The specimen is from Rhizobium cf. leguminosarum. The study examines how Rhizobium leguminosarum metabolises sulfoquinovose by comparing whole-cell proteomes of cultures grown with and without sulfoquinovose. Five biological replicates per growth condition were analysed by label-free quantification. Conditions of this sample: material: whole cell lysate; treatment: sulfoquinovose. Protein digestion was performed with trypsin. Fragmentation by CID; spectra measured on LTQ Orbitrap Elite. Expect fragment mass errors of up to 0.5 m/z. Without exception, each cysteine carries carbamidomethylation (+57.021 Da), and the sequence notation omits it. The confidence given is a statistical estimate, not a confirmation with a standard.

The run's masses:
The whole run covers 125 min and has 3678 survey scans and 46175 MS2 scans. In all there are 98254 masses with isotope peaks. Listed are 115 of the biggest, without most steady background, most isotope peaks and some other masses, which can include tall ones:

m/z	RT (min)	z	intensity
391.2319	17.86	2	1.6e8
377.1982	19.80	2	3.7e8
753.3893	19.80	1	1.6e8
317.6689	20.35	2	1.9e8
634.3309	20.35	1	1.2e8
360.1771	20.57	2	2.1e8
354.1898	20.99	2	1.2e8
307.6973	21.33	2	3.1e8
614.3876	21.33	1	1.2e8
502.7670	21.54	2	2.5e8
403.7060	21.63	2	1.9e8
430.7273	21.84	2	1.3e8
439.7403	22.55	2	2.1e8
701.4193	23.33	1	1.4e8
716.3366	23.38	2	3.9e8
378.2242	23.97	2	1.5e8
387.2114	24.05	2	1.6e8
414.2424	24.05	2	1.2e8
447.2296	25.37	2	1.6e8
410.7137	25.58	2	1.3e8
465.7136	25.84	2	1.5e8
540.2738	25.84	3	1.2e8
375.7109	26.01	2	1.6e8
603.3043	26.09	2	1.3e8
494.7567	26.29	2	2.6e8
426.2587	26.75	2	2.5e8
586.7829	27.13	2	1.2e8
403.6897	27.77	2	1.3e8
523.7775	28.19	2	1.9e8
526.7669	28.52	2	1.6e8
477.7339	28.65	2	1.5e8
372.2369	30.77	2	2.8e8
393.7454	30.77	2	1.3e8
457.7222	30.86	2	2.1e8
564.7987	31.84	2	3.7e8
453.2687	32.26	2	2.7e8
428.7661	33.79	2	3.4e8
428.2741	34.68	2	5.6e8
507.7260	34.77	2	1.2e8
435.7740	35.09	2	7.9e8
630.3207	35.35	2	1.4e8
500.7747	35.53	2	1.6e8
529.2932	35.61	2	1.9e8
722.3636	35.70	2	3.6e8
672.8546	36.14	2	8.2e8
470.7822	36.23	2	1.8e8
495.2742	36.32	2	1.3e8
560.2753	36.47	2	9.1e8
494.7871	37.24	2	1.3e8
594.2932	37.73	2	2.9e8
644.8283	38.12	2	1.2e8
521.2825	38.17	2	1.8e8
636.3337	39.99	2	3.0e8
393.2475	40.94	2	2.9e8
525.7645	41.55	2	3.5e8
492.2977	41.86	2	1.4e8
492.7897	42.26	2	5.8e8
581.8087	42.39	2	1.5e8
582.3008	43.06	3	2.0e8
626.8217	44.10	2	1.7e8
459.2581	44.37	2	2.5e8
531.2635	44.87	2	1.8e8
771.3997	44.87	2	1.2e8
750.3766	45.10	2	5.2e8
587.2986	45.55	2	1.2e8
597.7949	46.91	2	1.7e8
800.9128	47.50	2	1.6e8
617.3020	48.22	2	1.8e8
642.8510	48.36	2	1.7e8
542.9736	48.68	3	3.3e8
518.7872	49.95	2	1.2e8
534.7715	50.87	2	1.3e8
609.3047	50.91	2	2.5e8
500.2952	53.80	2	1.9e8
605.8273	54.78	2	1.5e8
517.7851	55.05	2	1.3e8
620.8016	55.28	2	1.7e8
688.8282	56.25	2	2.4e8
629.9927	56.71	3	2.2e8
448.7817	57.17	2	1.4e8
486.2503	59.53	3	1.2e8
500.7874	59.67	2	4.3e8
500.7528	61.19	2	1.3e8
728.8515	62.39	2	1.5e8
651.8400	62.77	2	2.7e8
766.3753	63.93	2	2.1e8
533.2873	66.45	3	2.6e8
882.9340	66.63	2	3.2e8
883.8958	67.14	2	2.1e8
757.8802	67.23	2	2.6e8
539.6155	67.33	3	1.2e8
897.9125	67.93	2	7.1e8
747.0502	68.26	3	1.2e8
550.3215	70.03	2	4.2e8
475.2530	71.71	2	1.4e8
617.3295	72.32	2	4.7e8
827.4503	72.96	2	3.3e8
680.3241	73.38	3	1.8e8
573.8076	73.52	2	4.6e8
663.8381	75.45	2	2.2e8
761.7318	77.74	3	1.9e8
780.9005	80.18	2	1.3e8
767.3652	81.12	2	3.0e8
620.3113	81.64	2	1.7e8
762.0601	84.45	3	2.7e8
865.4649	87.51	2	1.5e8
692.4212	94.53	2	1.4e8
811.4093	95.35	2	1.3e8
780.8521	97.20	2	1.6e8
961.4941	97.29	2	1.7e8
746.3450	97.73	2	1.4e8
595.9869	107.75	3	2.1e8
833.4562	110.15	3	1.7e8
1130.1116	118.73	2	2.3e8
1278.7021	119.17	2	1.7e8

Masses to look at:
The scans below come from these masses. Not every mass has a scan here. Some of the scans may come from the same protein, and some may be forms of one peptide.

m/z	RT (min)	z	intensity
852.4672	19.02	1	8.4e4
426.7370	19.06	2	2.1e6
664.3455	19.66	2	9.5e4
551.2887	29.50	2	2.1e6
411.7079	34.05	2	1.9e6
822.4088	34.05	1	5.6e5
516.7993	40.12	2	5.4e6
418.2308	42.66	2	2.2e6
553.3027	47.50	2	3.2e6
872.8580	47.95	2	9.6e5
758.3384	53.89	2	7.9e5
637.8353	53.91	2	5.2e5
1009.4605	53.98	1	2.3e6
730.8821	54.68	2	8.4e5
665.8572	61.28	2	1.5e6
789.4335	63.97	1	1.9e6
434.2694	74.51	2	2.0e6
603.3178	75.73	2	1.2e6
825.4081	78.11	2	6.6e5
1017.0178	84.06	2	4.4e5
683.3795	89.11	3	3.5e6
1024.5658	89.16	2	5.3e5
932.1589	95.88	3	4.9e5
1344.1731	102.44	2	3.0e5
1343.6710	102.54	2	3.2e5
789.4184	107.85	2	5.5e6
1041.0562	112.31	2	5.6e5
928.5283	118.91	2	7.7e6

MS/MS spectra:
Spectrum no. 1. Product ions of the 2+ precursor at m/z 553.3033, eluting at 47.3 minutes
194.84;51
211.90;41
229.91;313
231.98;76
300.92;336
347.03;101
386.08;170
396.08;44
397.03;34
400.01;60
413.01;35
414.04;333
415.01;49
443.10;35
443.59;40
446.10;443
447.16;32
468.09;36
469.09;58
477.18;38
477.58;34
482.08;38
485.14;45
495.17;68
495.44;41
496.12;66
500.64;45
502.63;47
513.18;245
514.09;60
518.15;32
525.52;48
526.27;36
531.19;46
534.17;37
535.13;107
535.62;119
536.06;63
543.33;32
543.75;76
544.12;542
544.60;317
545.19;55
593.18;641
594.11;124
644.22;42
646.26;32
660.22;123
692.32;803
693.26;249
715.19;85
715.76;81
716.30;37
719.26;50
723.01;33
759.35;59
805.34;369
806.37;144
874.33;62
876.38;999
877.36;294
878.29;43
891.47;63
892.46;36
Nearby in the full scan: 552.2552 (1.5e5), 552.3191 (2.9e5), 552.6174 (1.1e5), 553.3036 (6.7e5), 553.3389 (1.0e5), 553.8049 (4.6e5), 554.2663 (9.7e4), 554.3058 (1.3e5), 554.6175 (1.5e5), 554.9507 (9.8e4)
Best match: TQAIVFVDGR
Reliability: confident, 99%
Peak assignments: b2-18 at 211.90, b2 at 229.91, y2 at 231.98, b3 at 300.92, y3 at 347.03, a4 at 386.08, b4-18 at 396.08, b4 at 414.04, b4 iso1 at 415.01, y4 at 446.10, y4 iso1 at 447.16, a5 at 485.14, b5-18 at 495.17, y9^2 at 502.63, b5 at 513.18, b5 iso1 at 514.09, p-18^2 at 544.12, y5 at 593.18, y5 iso1 at 594.11, b6 at 660.22, y6 at 692.32, y6 iso1 at 693.26, b7 at 759.35, y7 at 805.34, y7 iso1 at 806.37, b8 at 874.33, y8 at 876.38, y8 iso1 at 877.36

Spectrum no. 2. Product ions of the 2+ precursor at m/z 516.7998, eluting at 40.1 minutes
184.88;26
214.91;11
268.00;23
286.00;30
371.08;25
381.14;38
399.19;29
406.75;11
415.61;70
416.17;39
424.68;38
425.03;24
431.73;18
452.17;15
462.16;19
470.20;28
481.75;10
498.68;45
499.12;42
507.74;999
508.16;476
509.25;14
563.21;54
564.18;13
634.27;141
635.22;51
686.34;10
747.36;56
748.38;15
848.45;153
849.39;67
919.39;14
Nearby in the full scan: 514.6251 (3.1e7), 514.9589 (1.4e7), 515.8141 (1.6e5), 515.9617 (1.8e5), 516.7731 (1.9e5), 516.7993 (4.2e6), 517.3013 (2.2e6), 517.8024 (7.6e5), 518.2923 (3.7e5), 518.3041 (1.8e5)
Best match: IATIATDLSK
Reliability: confident, 99%
Peak assignments: b3-18 at 268.00, b3 at 286.00, a4 at 371.08, b4-18 at 381.14, b4 at 399.19, y8-18^2 at 415.61, y8^2 at 424.68, b5-18 at 452.17, y4 at 462.16, b5 at 470.20, p-18^2 at 507.74, y5 at 563.21, y5 iso1 at 564.18, y6 at 634.27, y6 iso1 at 635.22, b7 at 686.34, y7 at 747.36, y7 iso1 at 748.38, y8 at 848.45, y8 iso1 at 849.39

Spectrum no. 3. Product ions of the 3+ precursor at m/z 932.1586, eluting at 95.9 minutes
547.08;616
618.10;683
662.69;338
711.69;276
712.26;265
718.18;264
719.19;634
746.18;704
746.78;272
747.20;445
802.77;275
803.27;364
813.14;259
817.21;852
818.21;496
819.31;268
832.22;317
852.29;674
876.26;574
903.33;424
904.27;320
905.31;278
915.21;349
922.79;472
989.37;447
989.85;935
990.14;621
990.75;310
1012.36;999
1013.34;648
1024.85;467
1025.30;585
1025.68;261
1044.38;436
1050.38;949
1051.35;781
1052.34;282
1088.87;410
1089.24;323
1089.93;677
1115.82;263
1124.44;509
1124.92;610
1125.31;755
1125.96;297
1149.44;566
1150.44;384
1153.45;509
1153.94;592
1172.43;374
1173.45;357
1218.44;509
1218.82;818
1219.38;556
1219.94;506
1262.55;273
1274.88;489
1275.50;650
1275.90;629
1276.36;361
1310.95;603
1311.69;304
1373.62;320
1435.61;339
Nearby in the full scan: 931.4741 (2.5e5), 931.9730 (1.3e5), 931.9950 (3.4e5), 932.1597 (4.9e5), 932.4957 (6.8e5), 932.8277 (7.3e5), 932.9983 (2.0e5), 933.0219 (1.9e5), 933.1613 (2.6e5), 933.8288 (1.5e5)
Best match: LWSDRPTEPLGAVSIQNLAQAGMLAR
Reliability: confident, 99%
Peak assignments: y5 at 547.08, y6 at 618.10, b13^2 at 711.69, y7 at 746.18, b14-17^2 or b14-18^2 at 746.78, b15-18^2 at 802.77, y8 at 817.21, y8 iso1 at 818.21, b16^2 at 876.26, b18^2 at 989.85, b19^2 at 1025.30, y10 at 1044.38, b20^2 at 1088.87, b21-18^2 or b21-17^2 at 1115.82, b21^2 at 1124.92, b22^2 at 1153.45, y11 at 1172.43, b23^2 at 1218.82, b24^2 at 1275.50, b25^2 at 1310.95

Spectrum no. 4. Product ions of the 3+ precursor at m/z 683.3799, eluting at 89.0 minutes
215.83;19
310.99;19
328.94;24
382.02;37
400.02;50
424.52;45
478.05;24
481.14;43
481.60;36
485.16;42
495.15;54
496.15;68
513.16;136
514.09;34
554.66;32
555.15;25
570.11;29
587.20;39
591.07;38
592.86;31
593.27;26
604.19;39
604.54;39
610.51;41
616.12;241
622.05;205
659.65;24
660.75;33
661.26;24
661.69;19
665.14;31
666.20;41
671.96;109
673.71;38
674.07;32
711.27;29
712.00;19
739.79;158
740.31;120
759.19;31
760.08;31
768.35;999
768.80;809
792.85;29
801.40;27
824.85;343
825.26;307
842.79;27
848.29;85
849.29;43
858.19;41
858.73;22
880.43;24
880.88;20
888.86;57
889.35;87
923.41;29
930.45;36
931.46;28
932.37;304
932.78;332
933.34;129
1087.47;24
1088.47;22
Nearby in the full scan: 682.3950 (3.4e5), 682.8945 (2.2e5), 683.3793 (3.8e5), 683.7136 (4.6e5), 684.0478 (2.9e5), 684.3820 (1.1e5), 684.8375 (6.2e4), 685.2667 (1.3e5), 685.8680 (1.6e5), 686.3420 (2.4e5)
Best match: ALSQIGGTLVFLPHNPLDR
Reliability: confident, 99%
Peak assignments: b4 at 400.02, b5-18 at 495.15, b5-17 at 496.15, b5 at 513.16, b5 iso1 at 514.09, y9^2 at 554.66, b6 at 570.11, y10^2 at 604.19, y17-18^3 at 616.12, y17^3 at 622.05, y11^2 at 660.75, y13^2 at 739.79, y14^2 at 768.35, y15^2 at 824.85, y7 at 848.29, y7 iso1 at 849.29, y16^2 at 889.35, y17^2 at 932.78, b11 at 1087.47

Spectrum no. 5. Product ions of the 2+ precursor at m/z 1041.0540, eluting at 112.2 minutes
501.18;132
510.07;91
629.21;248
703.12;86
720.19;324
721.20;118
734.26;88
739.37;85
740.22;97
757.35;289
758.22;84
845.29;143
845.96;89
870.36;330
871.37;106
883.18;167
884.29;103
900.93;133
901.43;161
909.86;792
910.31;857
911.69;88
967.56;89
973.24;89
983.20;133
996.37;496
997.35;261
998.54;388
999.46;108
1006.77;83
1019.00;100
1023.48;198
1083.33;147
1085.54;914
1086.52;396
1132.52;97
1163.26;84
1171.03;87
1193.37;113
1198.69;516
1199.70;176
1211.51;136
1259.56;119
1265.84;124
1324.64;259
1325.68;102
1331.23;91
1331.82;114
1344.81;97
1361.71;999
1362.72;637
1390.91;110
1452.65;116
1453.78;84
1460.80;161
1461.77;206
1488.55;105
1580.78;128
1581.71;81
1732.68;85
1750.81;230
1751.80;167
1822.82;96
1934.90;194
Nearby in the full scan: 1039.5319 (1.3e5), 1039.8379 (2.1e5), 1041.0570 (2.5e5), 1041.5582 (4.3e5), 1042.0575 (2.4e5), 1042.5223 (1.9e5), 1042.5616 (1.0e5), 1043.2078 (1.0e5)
Best match: DFPNFVYLSQIQQGLAIK
Reliability: confident, 99%
Peak assignments: y5 at 501.18, y6 at 629.21, b6-17 at 703.12, b6 at 720.19, b6 iso1 at 721.20, y7-18 at 739.37, y7 at 757.35, y7 iso1 at 758.22, y8 at 870.36, y8 iso1 at 871.37, b7 at 883.18, b7 iso1 at 884.29, y16^2 at 910.31, b8 at 996.37, b8 iso1 at 997.35, y9 at 998.54, y9 iso1 at 999.46, b9 at 1083.33, y10 at 1085.54, y10 iso1 at 1086.52, y11 at 1198.69, y11 iso1 at 1199.70, b10 at 1211.51, b11 at 1324.64, b11 iso1 at 1325.68, y12 at 1361.71, y12 iso1 at 1362.72, b12 at 1452.65, b12 iso1 at 1453.78, y13 at 1460.80, b13 at 1580.78, b13 iso1 at 1581.71, b15-18 at 1732.68, b15 at 1750.81, b15 iso1 at 1751.80, b17 at 1934.90

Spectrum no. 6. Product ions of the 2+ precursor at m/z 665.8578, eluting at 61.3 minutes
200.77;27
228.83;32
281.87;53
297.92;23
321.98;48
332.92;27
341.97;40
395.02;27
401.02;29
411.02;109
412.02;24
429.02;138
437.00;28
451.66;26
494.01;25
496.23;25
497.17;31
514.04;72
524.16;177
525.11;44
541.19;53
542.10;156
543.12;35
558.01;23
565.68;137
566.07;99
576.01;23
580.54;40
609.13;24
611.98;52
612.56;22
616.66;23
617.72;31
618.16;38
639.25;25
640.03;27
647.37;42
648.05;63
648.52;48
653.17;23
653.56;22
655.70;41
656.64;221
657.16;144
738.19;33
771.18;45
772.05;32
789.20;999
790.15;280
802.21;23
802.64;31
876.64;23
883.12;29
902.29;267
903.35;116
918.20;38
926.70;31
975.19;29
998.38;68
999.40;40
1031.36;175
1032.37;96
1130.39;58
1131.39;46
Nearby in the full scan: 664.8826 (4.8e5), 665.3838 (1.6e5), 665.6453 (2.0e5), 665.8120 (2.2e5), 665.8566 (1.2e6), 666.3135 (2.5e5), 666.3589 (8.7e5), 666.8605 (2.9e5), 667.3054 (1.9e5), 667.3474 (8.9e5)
Best match: LSVELPTDEVTK
Reliability: confident, 99%
Peak assignments: y7^2 at 395.02, a4 at 401.02, b4-18 at 411.02, b4-18 iso1 at 412.02, b4 at 429.02, y8^2 at 451.66, b5-18 at 524.16, b5-18 iso1 at 525.11, b5 at 542.10, b5 iso1 at 543.12, y10^2 at 565.68, y11^2 at 609.13, b6 at 639.25, p-18^2 at 656.64, y7-18 at 771.18, y7 at 789.20, y7 iso1 at 790.15, y8 at 902.29, y8 iso1 at 903.35, y9 at 1031.36, y9 iso1 at 1032.37, y10 at 1130.39, y10 iso1 at 1131.39

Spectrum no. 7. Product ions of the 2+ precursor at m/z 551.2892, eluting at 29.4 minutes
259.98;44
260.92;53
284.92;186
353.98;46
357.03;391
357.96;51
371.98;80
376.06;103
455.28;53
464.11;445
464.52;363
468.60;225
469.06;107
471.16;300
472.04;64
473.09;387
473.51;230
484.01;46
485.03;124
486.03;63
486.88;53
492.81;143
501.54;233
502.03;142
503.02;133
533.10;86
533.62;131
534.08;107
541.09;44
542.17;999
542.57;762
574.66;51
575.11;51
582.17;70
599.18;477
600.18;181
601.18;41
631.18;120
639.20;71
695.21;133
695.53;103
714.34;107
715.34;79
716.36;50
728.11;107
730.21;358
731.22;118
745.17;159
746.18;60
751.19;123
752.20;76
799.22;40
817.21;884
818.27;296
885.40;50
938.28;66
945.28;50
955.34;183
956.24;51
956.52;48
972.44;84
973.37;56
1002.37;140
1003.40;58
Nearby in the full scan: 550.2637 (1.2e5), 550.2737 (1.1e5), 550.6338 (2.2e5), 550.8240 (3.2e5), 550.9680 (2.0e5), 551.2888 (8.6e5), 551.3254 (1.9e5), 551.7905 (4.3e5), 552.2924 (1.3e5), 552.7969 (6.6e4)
Best match: VGQSMQNPLK
Reliability: confident, 99%
Peak assignments: y2 at 259.98, b3 at 284.92, b4-18 at 353.98, y3 at 357.03, y3 iso1 at 357.96, b4 at 371.98, y4 at 471.16, y4 iso1 at 472.04, y8^2 at 473.09, b5-18 at 485.03, y9^2 at 501.54, p-18^2 at 542.17, y5-17 at 582.17, y5 at 599.18, y5 iso1 at 600.18, b6 at 631.18, b7-17 at 728.11, y6 at 730.21, y6 iso1 at 731.22, b7 at 745.17, b7 iso1 at 746.18, y7-18 at 799.22, y7 at 817.21, y7 iso1 at 818.27, b9-17 at 938.28, y8 at 945.28, b9 at 955.34, b9 iso1 at 956.24, y9 at 1002.37, y9 iso1 at 1003.40

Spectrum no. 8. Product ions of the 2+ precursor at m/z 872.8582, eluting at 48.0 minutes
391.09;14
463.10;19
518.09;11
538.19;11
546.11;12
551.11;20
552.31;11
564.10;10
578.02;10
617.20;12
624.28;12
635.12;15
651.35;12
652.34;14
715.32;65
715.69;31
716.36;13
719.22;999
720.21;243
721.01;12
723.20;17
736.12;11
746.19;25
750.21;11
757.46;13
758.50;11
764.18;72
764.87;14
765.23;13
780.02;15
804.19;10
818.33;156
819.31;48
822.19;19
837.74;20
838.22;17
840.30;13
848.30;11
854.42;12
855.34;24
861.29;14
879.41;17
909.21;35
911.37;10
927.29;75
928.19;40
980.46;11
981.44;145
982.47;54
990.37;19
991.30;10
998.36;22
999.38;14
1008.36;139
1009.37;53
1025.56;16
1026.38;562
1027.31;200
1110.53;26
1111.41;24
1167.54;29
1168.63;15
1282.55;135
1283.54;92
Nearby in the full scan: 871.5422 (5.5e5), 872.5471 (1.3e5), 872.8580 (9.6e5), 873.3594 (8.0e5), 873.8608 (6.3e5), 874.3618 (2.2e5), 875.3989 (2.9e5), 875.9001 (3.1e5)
Best match: ADEFN[Deamidated]GEYVPACSER
Reliability: confident, 98%
Peak assignments: y4 at 551.11, y12^2 at 715.32, y6 at 719.22, y6 iso1 at 720.21, b7-18 at 746.19, b7 at 764.18, y7 at 818.33, y7 iso1 at 819.31, b8-18 at 909.21, b8 at 927.29, b8 iso1 at 928.19, y8 at 981.44, y8 iso1 at 982.47, a9 at 998.36, b9-18 at 1008.36, b9 at 1026.38, b9 iso1 at 1027.31, y9 at 1110.53, y10 at 1167.54, y10 iso1 at 1168.63, y11 at 1282.55, y11 iso1 at 1283.54

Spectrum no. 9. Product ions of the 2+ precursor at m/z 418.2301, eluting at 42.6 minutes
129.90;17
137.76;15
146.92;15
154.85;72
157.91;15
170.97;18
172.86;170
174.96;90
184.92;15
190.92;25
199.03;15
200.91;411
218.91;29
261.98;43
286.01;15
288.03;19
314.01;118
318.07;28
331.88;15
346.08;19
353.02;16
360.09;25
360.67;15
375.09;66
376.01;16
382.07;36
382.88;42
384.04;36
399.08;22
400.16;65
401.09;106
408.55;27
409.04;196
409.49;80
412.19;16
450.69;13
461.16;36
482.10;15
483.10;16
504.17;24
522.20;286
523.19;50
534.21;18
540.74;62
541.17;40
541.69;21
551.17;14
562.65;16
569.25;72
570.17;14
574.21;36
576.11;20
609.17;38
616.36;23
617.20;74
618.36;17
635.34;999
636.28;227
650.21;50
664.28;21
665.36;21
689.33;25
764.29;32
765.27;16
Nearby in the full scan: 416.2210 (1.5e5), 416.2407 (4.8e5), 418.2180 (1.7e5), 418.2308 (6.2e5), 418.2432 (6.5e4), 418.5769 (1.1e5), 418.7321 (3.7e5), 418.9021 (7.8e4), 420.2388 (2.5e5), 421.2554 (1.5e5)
Best match: AEIFLDK
Reliability: possible, 50%
Alternative assignments: AELFLDK [possible, 50%]
Peak assignments (first sequence): a2 at 172.86, b2 at 200.91, y2 at 261.98, b3 at 314.01, y5^2 at 318.07, y3 at 375.09, y3 iso1 at 376.01, p-18^2 at 409.04, b4 at 461.16, y4-18 at 504.17, y4 at 522.20, y4 iso1 at 523.19, b5 at 574.21, y5-18 at 617.20, y5-18 iso1 at 618.36, y5 at 635.34, y5 iso1 at 636.28, b6 at 689.33, y6 at 764.29, y6 iso1 at 765.27

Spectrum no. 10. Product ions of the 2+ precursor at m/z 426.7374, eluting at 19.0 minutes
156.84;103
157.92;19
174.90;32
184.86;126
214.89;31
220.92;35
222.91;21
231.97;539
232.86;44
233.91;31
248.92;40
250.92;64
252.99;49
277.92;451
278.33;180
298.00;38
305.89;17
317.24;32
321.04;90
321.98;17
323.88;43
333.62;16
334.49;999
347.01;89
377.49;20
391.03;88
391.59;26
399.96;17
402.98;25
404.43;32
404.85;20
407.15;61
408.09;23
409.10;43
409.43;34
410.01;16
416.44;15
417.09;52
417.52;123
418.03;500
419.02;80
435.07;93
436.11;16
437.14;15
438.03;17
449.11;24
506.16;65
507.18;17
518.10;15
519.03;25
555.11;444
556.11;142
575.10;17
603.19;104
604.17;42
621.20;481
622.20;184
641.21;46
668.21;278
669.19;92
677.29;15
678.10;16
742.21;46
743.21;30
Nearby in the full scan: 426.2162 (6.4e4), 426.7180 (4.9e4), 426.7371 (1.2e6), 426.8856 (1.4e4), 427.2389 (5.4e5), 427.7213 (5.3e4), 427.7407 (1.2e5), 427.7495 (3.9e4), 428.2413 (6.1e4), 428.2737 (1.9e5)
Best match: AIIHADGR
Reliability: confident, 99%
Peak assignments: y1 at 174.90, b2 at 184.86, y2-17 at 214.89, y2 at 231.97, y5^2 at 277.92, b3 at 298.00, y6^2 at 334.49, y3 at 347.01, y7^2 at 391.03, a4 at 407.15, b4-18 at 417.09, p-18^2 at 417.52, y4 at 418.03, y4 iso1 at 419.02, b4 at 435.07, b4 iso1 at 436.11, b5 at 506.16, b5 iso1 at 507.18, y5 at 555.11, y5 iso1 at 556.11, b6-18 at 603.19, b6-18 iso1 at 604.17, b6 at 621.20, b6 iso1 at 622.20, y6 at 668.21, y6 iso1 at 669.19

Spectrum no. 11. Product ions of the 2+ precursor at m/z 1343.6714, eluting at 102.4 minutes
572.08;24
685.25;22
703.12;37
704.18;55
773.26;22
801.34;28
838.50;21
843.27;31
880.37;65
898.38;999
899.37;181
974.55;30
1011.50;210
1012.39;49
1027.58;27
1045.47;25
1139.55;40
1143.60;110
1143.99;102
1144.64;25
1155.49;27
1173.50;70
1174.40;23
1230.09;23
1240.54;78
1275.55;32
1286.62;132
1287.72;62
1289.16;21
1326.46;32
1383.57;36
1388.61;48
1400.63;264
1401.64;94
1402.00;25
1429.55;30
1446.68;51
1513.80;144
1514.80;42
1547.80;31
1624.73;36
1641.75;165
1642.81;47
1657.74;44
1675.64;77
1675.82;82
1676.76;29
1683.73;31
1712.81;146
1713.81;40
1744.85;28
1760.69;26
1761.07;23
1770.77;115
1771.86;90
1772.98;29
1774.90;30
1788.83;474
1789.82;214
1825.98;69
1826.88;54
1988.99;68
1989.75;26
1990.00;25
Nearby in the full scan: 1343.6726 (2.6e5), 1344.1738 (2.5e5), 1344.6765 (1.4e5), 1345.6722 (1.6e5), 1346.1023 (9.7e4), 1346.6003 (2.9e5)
Best match: TGIEPEAYLAQICTQLPPSALEER
Reliability: confident, 99%
Peak assignments: y6 at 704.18, y7 at 801.34, b8-18 at 843.27, y8-18 at 880.37, y8 at 898.38, y8 iso1 at 899.37, b9 at 974.55, y9 at 1011.50, y9 iso1 at 1012.39, b10-18 at 1027.58, b10 at 1045.47, y10 at 1139.55, y20^2 at 1143.60, b11-18 at 1155.49, b11 at 1173.50, b11 iso1 at 1174.40, y11 at 1240.54, b12 at 1286.62, b12 iso1 at 1287.72, y12-17 at 1383.57, y12 at 1400.63, y12 iso1 at 1401.64, b13-17 at 1429.55, b13 at 1446.68, y13 at 1513.80, y13 iso1 at 1514.80, b14 at 1547.80, y14-17 at 1624.73, y14 at 1641.75, y14 iso1 at 1642.81, b15-18 at 1657.74, b15 at 1675.82, b15 iso1 at 1676.76, y15 at 1712.81, y15 iso1 at 1713.81, b16-18 at 1770.77, b16 at 1788.83, b16 iso1 at 1789.82, y16 at 1825.98, y16 iso1 at 1826.88, y17 at 1988.99

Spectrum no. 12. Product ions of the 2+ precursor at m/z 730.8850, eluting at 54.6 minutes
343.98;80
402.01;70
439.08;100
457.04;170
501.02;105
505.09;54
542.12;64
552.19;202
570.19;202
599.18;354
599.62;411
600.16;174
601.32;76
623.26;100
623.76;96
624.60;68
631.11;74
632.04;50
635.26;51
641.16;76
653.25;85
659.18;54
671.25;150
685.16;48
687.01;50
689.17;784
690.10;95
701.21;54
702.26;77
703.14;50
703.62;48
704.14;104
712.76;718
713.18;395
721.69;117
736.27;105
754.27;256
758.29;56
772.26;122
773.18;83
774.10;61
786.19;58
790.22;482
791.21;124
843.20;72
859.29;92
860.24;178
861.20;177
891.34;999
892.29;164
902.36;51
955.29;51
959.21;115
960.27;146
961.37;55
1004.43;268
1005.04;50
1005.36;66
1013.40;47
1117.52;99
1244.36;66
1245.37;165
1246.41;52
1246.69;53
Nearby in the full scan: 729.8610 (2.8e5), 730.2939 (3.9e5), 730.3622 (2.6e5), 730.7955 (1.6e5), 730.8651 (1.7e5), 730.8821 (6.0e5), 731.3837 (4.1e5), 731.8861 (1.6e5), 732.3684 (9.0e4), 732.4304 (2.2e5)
Best match: TIELITTPDASGSR
Reliability: probable, 90%
Peak assignments: b3 at 343.98, b4-18 at 439.08, b4 at 457.04, b5-18 at 552.19, b5 at 570.19, y12^2 at 623.76, b6-18 at 653.25, b6 at 671.25, y7 at 689.17, y7 iso1 at 690.10, p-18^2 at 721.69, b7-18 at 754.27, b7 or y8-18 at 772.26, y8 at 790.22, y8 iso1 at 791.21, y9 at 891.34, y9 iso1 at 892.29, y10 at 1004.43, y11 at 1117.52

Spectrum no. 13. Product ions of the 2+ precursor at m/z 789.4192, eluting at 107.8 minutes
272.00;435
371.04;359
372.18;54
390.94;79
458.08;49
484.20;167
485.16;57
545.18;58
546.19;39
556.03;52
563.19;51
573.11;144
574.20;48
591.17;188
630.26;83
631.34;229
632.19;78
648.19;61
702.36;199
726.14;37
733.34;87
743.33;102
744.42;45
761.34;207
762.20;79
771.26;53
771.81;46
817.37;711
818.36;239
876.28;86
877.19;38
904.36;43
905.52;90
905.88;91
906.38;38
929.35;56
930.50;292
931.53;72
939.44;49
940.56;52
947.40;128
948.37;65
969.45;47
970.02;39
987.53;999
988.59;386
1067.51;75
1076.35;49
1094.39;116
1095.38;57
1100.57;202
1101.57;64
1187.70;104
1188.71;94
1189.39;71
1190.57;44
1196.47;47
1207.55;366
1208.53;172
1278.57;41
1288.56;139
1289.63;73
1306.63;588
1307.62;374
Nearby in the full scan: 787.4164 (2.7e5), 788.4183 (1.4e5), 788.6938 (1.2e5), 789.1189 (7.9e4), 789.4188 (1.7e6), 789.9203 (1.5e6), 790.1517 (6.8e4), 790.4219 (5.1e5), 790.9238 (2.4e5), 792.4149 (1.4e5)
Best match: AGFDSLGIDAFLVPR
Reliability: confident, 99%
Peak assignments: y2 at 272.00, y3 at 371.04, y3 iso1 at 372.18, y4 at 484.20, y4 iso1 at 485.16, a6 at 563.19, b6-18 at 573.11, b6 at 591.17, b7-18 at 630.26, y5 at 631.34, y5 iso1 at 632.19, b7 at 648.19, y6 at 702.36, a8 at 733.34, b8-18 at 743.33, b8-18 iso1 at 744.42, b8 at 761.34, b8 iso1 at 762.20, y7 at 817.37, y7 iso1 at 818.36, b9 at 876.28, b9 iso1 at 877.19, b10-18 at 929.35, y8 at 930.50, y8 iso1 at 931.53, b10 at 947.40, b10 iso1 at 948.37, y9-18 at 969.45, y9 at 987.53, y9 iso1 at 988.59, b11-18 at 1076.35, b11 at 1094.39, b11 iso1 at 1095.38, y10 at 1100.57, y10 iso1 at 1101.57, y11 at 1187.70, y11 iso1 at 1188.71, b12 at 1207.55, b12 iso1 at 1208.53, a13 at 1278.57, b13-18 at 1288.56, b13 at 1306.63, b13 iso1 at 1307.62

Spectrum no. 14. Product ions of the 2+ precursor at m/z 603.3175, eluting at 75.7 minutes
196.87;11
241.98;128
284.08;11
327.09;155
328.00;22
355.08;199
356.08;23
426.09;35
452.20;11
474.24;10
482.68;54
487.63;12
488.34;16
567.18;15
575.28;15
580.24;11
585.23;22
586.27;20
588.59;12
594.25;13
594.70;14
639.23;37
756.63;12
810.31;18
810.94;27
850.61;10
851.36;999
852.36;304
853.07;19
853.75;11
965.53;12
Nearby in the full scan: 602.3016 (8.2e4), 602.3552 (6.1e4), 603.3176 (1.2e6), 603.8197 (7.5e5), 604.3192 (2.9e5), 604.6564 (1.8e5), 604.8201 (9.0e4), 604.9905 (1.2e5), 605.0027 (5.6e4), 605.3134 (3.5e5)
Best match: AGLIPDPYFGR
Reliability: probable, 90%
Peak assignments: b3 at 241.98, a4 at 327.09, b4 at 355.08, b4 iso1 at 356.08, y7^2 at 426.09, b5 at 452.20, y8^2 at 482.68, b6 at 567.18, y5 at 639.23, y7 at 851.36, y7 iso1 at 852.36

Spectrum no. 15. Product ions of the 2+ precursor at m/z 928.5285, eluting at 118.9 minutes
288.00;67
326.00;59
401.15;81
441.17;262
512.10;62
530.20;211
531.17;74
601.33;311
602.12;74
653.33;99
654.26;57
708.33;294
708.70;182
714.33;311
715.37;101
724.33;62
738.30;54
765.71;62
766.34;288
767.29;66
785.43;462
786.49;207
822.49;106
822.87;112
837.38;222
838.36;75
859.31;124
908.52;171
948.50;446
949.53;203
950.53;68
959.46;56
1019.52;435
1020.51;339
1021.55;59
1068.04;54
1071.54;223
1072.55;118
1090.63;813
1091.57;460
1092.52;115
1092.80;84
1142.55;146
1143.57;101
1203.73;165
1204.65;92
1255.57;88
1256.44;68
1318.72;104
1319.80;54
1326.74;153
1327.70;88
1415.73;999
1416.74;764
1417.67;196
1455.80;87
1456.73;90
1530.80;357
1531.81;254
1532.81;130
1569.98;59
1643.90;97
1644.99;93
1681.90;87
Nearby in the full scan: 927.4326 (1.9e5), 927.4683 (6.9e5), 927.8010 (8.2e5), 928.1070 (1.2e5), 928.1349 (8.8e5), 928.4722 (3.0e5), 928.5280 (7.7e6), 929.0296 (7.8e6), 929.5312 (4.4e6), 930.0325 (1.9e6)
Best match: VLIDPDIAAYALAEIIR
Reliability: confident, 99%
Peak assignments: y3 at 401.15, b4 at 441.17, y4 at 530.20, y4 iso1 at 531.17, y5 at 601.33, b6 at 653.33, y13^2 at 708.33, y6 at 714.33, y6 iso1 at 715.37, a7 at 738.30, b7 at 766.34, b7 iso1 at 767.29, y7 at 785.43, y7 iso1 at 786.49, y15^2 at 822.87, b8 at 837.38, b8 iso1 at 838.36, b9 at 908.52, y8 at 948.50, y8 iso1 at 949.53, y9 at 1019.52, y9 iso1 at 1020.51, b10 at 1071.54, y10 at 1090.63, y10 iso1 at 1091.57, b11 at 1142.55, b11 iso1 at 1143.57, y11 at 1203.73, y11 iso1 at 1204.65, b12 at 1255.57, b12 iso1 at 1256.44, y12 at 1318.72, y12 iso1 at 1319.80, b13 at 1326.74, b13 iso1 at 1327.70, y13 at 1415.73, y13 iso1 at 1416.74, b14 at 1455.80, b14 iso1 at 1456.73, y14 at 1530.80, y14 iso1 at 1531.81, y15 at 1643.90, y15 iso1 at 1644.99, b16 at 1681.90

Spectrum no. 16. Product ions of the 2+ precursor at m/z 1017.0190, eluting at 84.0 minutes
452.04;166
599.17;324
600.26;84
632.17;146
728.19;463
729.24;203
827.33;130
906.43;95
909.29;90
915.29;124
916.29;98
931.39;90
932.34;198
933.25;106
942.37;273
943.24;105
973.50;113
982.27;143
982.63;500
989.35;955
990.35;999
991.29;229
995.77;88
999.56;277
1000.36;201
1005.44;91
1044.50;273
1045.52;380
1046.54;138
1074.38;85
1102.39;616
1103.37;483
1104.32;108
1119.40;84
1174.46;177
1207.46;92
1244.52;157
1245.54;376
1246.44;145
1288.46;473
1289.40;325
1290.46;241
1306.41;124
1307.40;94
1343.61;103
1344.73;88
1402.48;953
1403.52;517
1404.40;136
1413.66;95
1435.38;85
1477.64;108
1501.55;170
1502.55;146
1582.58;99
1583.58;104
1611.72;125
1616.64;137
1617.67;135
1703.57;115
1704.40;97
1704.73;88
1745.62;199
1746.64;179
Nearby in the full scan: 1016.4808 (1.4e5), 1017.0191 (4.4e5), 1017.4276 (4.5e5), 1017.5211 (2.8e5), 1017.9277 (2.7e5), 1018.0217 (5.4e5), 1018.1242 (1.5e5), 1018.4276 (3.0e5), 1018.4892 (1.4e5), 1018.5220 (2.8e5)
Best match: FFQPVAVAAIPSDDGETIR
Reliability: unlikely, 30%
Alternative assignments: anything else [likely, 70%]
Peak assignments: b9 at 931.39, y9 at 989.35, b10 at 1044.50, y10 at 1102.39, y10 iso1 at 1103.37, y12 at 1244.52, y13 or b13 at 1343.61, b17 at 1745.62, b17 iso1 at 1746.64

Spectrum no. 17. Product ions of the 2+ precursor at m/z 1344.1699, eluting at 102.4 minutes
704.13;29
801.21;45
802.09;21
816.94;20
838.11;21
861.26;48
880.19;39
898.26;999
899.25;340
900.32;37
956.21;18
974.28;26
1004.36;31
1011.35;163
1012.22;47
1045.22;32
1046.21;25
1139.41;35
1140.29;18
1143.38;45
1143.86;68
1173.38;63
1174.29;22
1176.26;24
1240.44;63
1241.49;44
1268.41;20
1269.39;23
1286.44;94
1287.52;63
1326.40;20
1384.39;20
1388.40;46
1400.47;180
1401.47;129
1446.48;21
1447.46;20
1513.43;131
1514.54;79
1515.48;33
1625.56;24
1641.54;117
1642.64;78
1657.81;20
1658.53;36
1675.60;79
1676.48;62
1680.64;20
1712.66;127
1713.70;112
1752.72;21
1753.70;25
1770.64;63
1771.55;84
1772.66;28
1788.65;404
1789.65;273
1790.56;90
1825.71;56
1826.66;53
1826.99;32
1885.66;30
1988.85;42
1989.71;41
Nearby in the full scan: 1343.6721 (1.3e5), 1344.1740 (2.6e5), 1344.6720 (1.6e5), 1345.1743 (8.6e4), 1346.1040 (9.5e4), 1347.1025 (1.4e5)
Best match: TGIEPEAYLAQICTQLPPSALEER selected as M+1
Reliability: confident, 99%
Peak assignments: y6 at 704.13, y7 at 801.21, y7 iso1 at 802.09, b8 at 861.26, y8-18 at 880.19, y8 at 898.26, y8 iso1 at 899.25, b9-18 at 956.21, b9 at 974.28, y9 at 1011.35, y9 iso1 at 1012.22, b10 at 1045.22, b10 iso1 at 1046.21, y10 at 1139.41, y10 iso1 at 1140.29, y20^2 at 1143.38, b11 at 1173.38, b11 iso1 at 1174.29, y11 at 1240.44, y11 iso1 at 1241.49, b12-18 at 1268.41, b12-17 at 1269.39, b12 at 1286.44, b12 iso1 at 1287.52, y12 at 1400.47, y12 iso1 at 1401.47, b13 at 1446.48, b13 iso1 at 1447.46, y13 at 1513.43, y13 iso1 at 1514.54, y14 at 1641.54, y14 iso1 at 1642.64, b15-17 at 1658.53, b15 at 1675.60, b15 iso1 at 1676.48, y15 at 1712.66, y15 iso1 at 1713.70, b16-18 at 1770.64, b16-17 at 1771.55, b16-17 iso1 at 1772.66, b16 at 1788.65, b16 iso1 at 1789.65, y16 at 1825.71, y16 iso1 at 1826.66, b17 at 1885.66, y17 at 1988.85, y17 iso1 at 1989.71

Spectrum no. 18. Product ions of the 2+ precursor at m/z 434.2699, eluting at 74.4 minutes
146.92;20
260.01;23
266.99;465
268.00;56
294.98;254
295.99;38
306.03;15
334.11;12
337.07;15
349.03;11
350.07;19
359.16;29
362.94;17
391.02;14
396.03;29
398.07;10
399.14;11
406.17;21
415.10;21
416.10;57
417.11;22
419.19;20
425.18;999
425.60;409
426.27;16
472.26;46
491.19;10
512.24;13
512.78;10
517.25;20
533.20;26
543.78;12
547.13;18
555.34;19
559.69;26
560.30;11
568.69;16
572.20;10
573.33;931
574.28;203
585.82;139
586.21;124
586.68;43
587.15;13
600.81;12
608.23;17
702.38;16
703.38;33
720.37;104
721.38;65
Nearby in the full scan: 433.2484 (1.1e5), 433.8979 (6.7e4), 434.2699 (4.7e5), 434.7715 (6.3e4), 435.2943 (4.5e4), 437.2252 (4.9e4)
Best match: FFTLVLK
Reliability: confident, 99%
Peak assignments: y2 at 260.01, a2 at 266.99, b2 at 294.98, y3 at 359.16, b3 at 396.03, p-18^2 at 425.18, y4 at 472.26, y5 at 573.33, y5 iso1 at 574.28, y6 at 720.37, b6 at 721.38

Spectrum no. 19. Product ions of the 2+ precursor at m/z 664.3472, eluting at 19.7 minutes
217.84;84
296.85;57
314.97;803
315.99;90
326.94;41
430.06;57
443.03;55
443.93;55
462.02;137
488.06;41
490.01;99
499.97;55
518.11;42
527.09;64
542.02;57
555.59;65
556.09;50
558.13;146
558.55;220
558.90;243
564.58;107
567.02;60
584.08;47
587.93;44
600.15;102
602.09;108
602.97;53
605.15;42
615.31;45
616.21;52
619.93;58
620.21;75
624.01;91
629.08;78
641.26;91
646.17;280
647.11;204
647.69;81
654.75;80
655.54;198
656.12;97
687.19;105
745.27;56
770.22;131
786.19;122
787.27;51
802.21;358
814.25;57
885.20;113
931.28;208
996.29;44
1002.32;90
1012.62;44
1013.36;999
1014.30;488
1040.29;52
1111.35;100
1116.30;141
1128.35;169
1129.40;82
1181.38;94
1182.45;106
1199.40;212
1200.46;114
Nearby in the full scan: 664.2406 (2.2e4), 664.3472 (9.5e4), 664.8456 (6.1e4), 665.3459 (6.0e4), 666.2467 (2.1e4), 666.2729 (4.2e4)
Best match: KAGGEVVEGADPAK
Reliability: confident, 99%
Peak assignments: y2 at 217.84, y3 at 314.97, y4 at 430.06, b5 at 443.03, y11-18^2 at 527.09, b6 at 542.02, y6 at 558.13, y12^2 at 564.58, y13^2 at 600.15, b7 at 641.26, y7 at 687.19, b8 at 770.22, y8 at 786.19, y8 iso1 at 787.27, y9 at 885.20, b11 at 1013.36, y10 at 1014.30, y12-17 at 1111.35, y12 at 1128.35, y12 iso1 at 1129.40, b13 at 1181.38, y13-17 at 1182.45, y13 at 1199.40, y13 iso1 at 1200.46

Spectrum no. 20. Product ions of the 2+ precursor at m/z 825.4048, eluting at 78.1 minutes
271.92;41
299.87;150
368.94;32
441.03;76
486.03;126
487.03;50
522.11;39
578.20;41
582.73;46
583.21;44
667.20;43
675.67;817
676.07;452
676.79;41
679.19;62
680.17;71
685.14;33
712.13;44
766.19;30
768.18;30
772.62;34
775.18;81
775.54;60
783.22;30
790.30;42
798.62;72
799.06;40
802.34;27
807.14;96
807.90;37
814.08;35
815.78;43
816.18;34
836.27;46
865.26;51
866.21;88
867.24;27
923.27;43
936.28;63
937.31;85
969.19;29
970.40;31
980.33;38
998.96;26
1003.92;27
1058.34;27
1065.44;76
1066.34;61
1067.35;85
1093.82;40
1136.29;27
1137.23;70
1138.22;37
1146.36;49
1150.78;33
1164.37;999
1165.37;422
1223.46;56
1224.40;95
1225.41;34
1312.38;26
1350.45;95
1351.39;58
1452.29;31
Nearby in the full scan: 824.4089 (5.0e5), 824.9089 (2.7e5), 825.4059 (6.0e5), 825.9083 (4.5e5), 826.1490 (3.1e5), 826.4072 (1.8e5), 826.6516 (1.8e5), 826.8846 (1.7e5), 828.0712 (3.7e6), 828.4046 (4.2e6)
Best match: LWWPSGSGEQALYR
Reliability: confident, 99%
Peak assignments: a2 at 271.92, b2 at 299.87, b3 at 486.03, b3 iso1 at 487.03, y4 at 522.11, y11^2 at 582.73, b4 at 583.21, y12^2 at 675.67, b7 at 814.08, y7 at 836.27, y8 at 923.27, y9 at 980.33, y10 at 1067.35, y11-18 at 1146.36, y11 at 1164.37, y11 iso1 at 1165.37, b12 at 1312.38, y12 at 1350.45, y12 iso1 at 1351.39

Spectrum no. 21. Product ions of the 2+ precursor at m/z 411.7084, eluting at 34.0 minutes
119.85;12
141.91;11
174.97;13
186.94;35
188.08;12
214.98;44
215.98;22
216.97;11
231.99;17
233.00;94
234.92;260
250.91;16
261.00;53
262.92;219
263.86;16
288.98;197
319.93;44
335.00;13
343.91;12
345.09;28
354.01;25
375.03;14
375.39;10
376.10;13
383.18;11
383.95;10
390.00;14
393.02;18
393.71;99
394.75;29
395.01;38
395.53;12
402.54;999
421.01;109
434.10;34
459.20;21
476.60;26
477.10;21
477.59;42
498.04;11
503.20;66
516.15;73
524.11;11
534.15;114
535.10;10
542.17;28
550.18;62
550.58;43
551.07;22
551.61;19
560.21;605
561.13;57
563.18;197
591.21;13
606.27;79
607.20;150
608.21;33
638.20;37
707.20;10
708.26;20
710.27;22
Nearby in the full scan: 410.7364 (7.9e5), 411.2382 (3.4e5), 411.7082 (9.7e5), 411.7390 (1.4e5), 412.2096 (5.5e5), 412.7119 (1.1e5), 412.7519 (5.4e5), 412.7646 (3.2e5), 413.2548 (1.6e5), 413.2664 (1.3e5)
Best match: DFGTLGGR
Reliability: confident, 99%
Peak assignments: y2-17 at 214.98, a2 at 234.92, b2 at 262.92, y3 at 288.98, b3 at 319.93, p-18^2 at 402.54, b4 at 421.01, y5 at 503.20, b5-18 at 516.15, b5 at 534.15, b5 iso1 at 535.10, y6-18 at 542.17, y6 at 560.21, y6 iso1 at 561.13, a6 at 563.18

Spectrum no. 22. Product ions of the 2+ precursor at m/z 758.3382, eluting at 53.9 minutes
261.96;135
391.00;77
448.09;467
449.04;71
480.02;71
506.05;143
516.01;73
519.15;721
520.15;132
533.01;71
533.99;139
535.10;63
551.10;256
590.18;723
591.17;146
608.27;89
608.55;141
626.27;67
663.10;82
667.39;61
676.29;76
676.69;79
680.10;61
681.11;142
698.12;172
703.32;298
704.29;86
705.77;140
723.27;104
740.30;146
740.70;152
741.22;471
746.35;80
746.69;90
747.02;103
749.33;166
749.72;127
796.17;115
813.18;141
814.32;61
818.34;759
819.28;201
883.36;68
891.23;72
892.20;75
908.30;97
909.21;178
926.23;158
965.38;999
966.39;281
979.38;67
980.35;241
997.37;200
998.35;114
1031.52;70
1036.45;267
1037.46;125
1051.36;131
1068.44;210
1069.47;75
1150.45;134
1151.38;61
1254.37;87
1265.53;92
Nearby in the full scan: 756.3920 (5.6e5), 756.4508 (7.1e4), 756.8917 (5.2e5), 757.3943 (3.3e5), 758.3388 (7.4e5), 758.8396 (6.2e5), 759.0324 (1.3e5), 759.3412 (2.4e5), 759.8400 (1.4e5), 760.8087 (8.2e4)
Best match: YSDNAFDLAAGESR
Reliability: confident, 99%
Peak assignments: y2 at 261.96, y3 at 391.00, y4 at 448.09, y4 iso1 at 449.04, b4 at 480.02, y5 at 519.15, y5 iso1 at 520.15, b5-18 at 533.01, b5-17 at 533.99, b5-17 iso1 at 535.10, b5 at 551.10, y6 at 590.18, y6 iso1 at 591.17, y13^2 at 676.69, b6-18 at 680.10, b6-17 at 681.11, b6 at 698.12, y7 at 703.32, y7 iso1 at 704.29, p-18^2 at 749.33, b7-17 at 796.17, b7 at 813.18, b7 iso1 at 814.32, y8 at 818.34, y8 iso1 at 819.28, b8-18 at 908.30, b8-17 at 909.21, b8 at 926.23, y9 at 965.38, y9 iso1 at 966.39, b9-18 at 979.38, b9-17 at 980.35, b9 at 997.37, b9 iso1 at 998.35, y10 at 1036.45, y10 iso1 at 1037.46, b10-17 at 1051.36, b10 at 1068.44, b10 iso1 at 1069.47, y11 at 1150.45, y11 iso1 at 1151.38, b12 at 1254.37, y12 at 1265.53

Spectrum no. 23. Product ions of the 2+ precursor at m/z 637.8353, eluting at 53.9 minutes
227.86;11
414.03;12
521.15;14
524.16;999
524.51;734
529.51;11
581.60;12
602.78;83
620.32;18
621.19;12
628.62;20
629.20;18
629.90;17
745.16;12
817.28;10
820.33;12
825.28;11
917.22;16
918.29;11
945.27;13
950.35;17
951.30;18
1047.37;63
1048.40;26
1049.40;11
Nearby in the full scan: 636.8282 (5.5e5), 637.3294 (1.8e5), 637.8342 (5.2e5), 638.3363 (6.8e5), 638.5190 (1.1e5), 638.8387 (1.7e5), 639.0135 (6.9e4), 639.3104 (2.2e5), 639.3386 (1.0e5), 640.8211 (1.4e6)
Best match: LNPPQGFAFQR
Reliability: confident, 99%
Peak assignments: y4 at 521.15, y9^2 at 524.16, b8 at 825.28, y9 at 1047.37, y9 iso1 at 1048.40

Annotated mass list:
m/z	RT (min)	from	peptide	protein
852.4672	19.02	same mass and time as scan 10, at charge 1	AIIHADGR	Aminopeptidase P family protein (A0A7Y2W6P8)
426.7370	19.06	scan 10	AIIHADGR	Aminopeptidase P family protein (A0A7Y2W6P8)
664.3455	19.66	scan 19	KAGGEVVEGADPAK	Aminopeptidase P family protein (A0A7Y2W6P8)
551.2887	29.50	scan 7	VGQSMQNPLK	Aminopeptidase P family protein (A0A7Y2W6P8)
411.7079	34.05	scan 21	DFGTLGGR	5-deoxy-glucuronate isomerase (A0A179BDI9)
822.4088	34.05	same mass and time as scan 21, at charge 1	DFGTLGGR	5-deoxy-glucuronate isomerase (A0A179BDI9)
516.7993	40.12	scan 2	IATIATDLSK	Aminopeptidase P family protein (A0A7Y2W6P8)
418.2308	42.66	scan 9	AEIFLDK (I or L uncertain)	Aminopeptidase P family protein (A0A7Y2W6P8)
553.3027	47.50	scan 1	TQAIVFVDGR	Aminopeptidase P family protein (A0A7Y2W6P8)
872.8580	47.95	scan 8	ADEFN[Deamidated]GEYVPACSER	Aminopeptidase P family protein (A0A7Y2W6P8)
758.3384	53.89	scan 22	YSDNAFDLAAGESR	beta-mannosidase (A0A7W9ZUG8)
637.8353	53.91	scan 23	LNPPQGFAFQR	5-deoxy-glucuronate isomerase (A0A179BDI9)
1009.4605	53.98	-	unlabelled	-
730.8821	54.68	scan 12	TIELITTPDASGSR	beta-mannosidase (A0A7W9ZUG8)
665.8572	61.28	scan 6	LSVELPTDEVTK	beta-mannosidase (A0A7W9ZUG8)
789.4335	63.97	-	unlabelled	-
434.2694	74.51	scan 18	FFTLVLK	Aminopeptidase P family protein (A0A7Y2W6P8)
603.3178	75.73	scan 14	AGLIPDPYFGR	beta-mannosidase (A0A7W9ZUG8)
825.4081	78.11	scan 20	LWWPSGSGEQALYR	beta-mannosidase (A0A7W9ZUG8)
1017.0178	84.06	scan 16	FFQPVAVAAIPSDDGETIR (only a guess)	a variant or close relative of beta-mannosidase (A0A7W9ZUG8), if the peptide is right
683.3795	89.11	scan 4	ALSQIGGTLVFLPHNPLDR	Aminopeptidase P family protein (A0A7Y2W6P8)
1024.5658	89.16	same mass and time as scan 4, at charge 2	ALSQIGGTLVFLPHNPLDR	Aminopeptidase P family protein (A0A7Y2W6P8)
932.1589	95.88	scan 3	LWSDRPTEPLGAVSIQNLAQAGMLAR	Aminopeptidase P family protein (A0A7Y2W6P8)
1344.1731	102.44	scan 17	TGIEPEAYLAQICTQLPPSALEER selected as M+1	Aminopeptidase P family protein (A0A7Y2W6P8)
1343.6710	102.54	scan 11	TGIEPEAYLAQICTQLPPSALEER	Aminopeptidase P family protein (A0A7Y2W6P8)
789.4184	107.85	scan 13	AGFDSLGIDAFLVPR	Aminopeptidase P family protein (A0A7Y2W6P8)
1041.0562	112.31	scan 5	DFPNFVYLSQIQQGLAIK	beta-mannosidase (A0A7W9ZUG8)
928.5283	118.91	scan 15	VLIDPDIAAYALAEIIR	Aminopeptidase P family protein (A0A7Y2W6P8)

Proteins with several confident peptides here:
- Scans 1, 2, 3, 4, 7, 8, 9, 10, 11, 13, 15, 17, 18 and 19: 13 peptides of Aminopeptidase P family protein (HLI17_16710, A0A7Y2W6P8, Rhizobium laguerreae). These scans cover residues 23-52, 71-80, 136-180, 183-192, 227-241, 244-267, 278-308, 364-373 and 439-445 of its 611 residues.
- Scans 5, 6, 12, 14, 20 and 22: 6 peptides of beta-mannosidase (GGE66_003367, A0A7W9ZUG8, Rhizobium leguminosarum). These scans cover residues 42-52, 261-286, 292-305, 567-584 and 776-789 of its 819 residues. Scan 16 may belong here too.
- Scans 21 and 23: 2 peptides of 5-deoxy-glucuronate isomerase (A4U53_32700, A0A179BDI9, Rhizobium leguminosarum). These scans cover residues 67-74 and 191-201 of its 265 residues.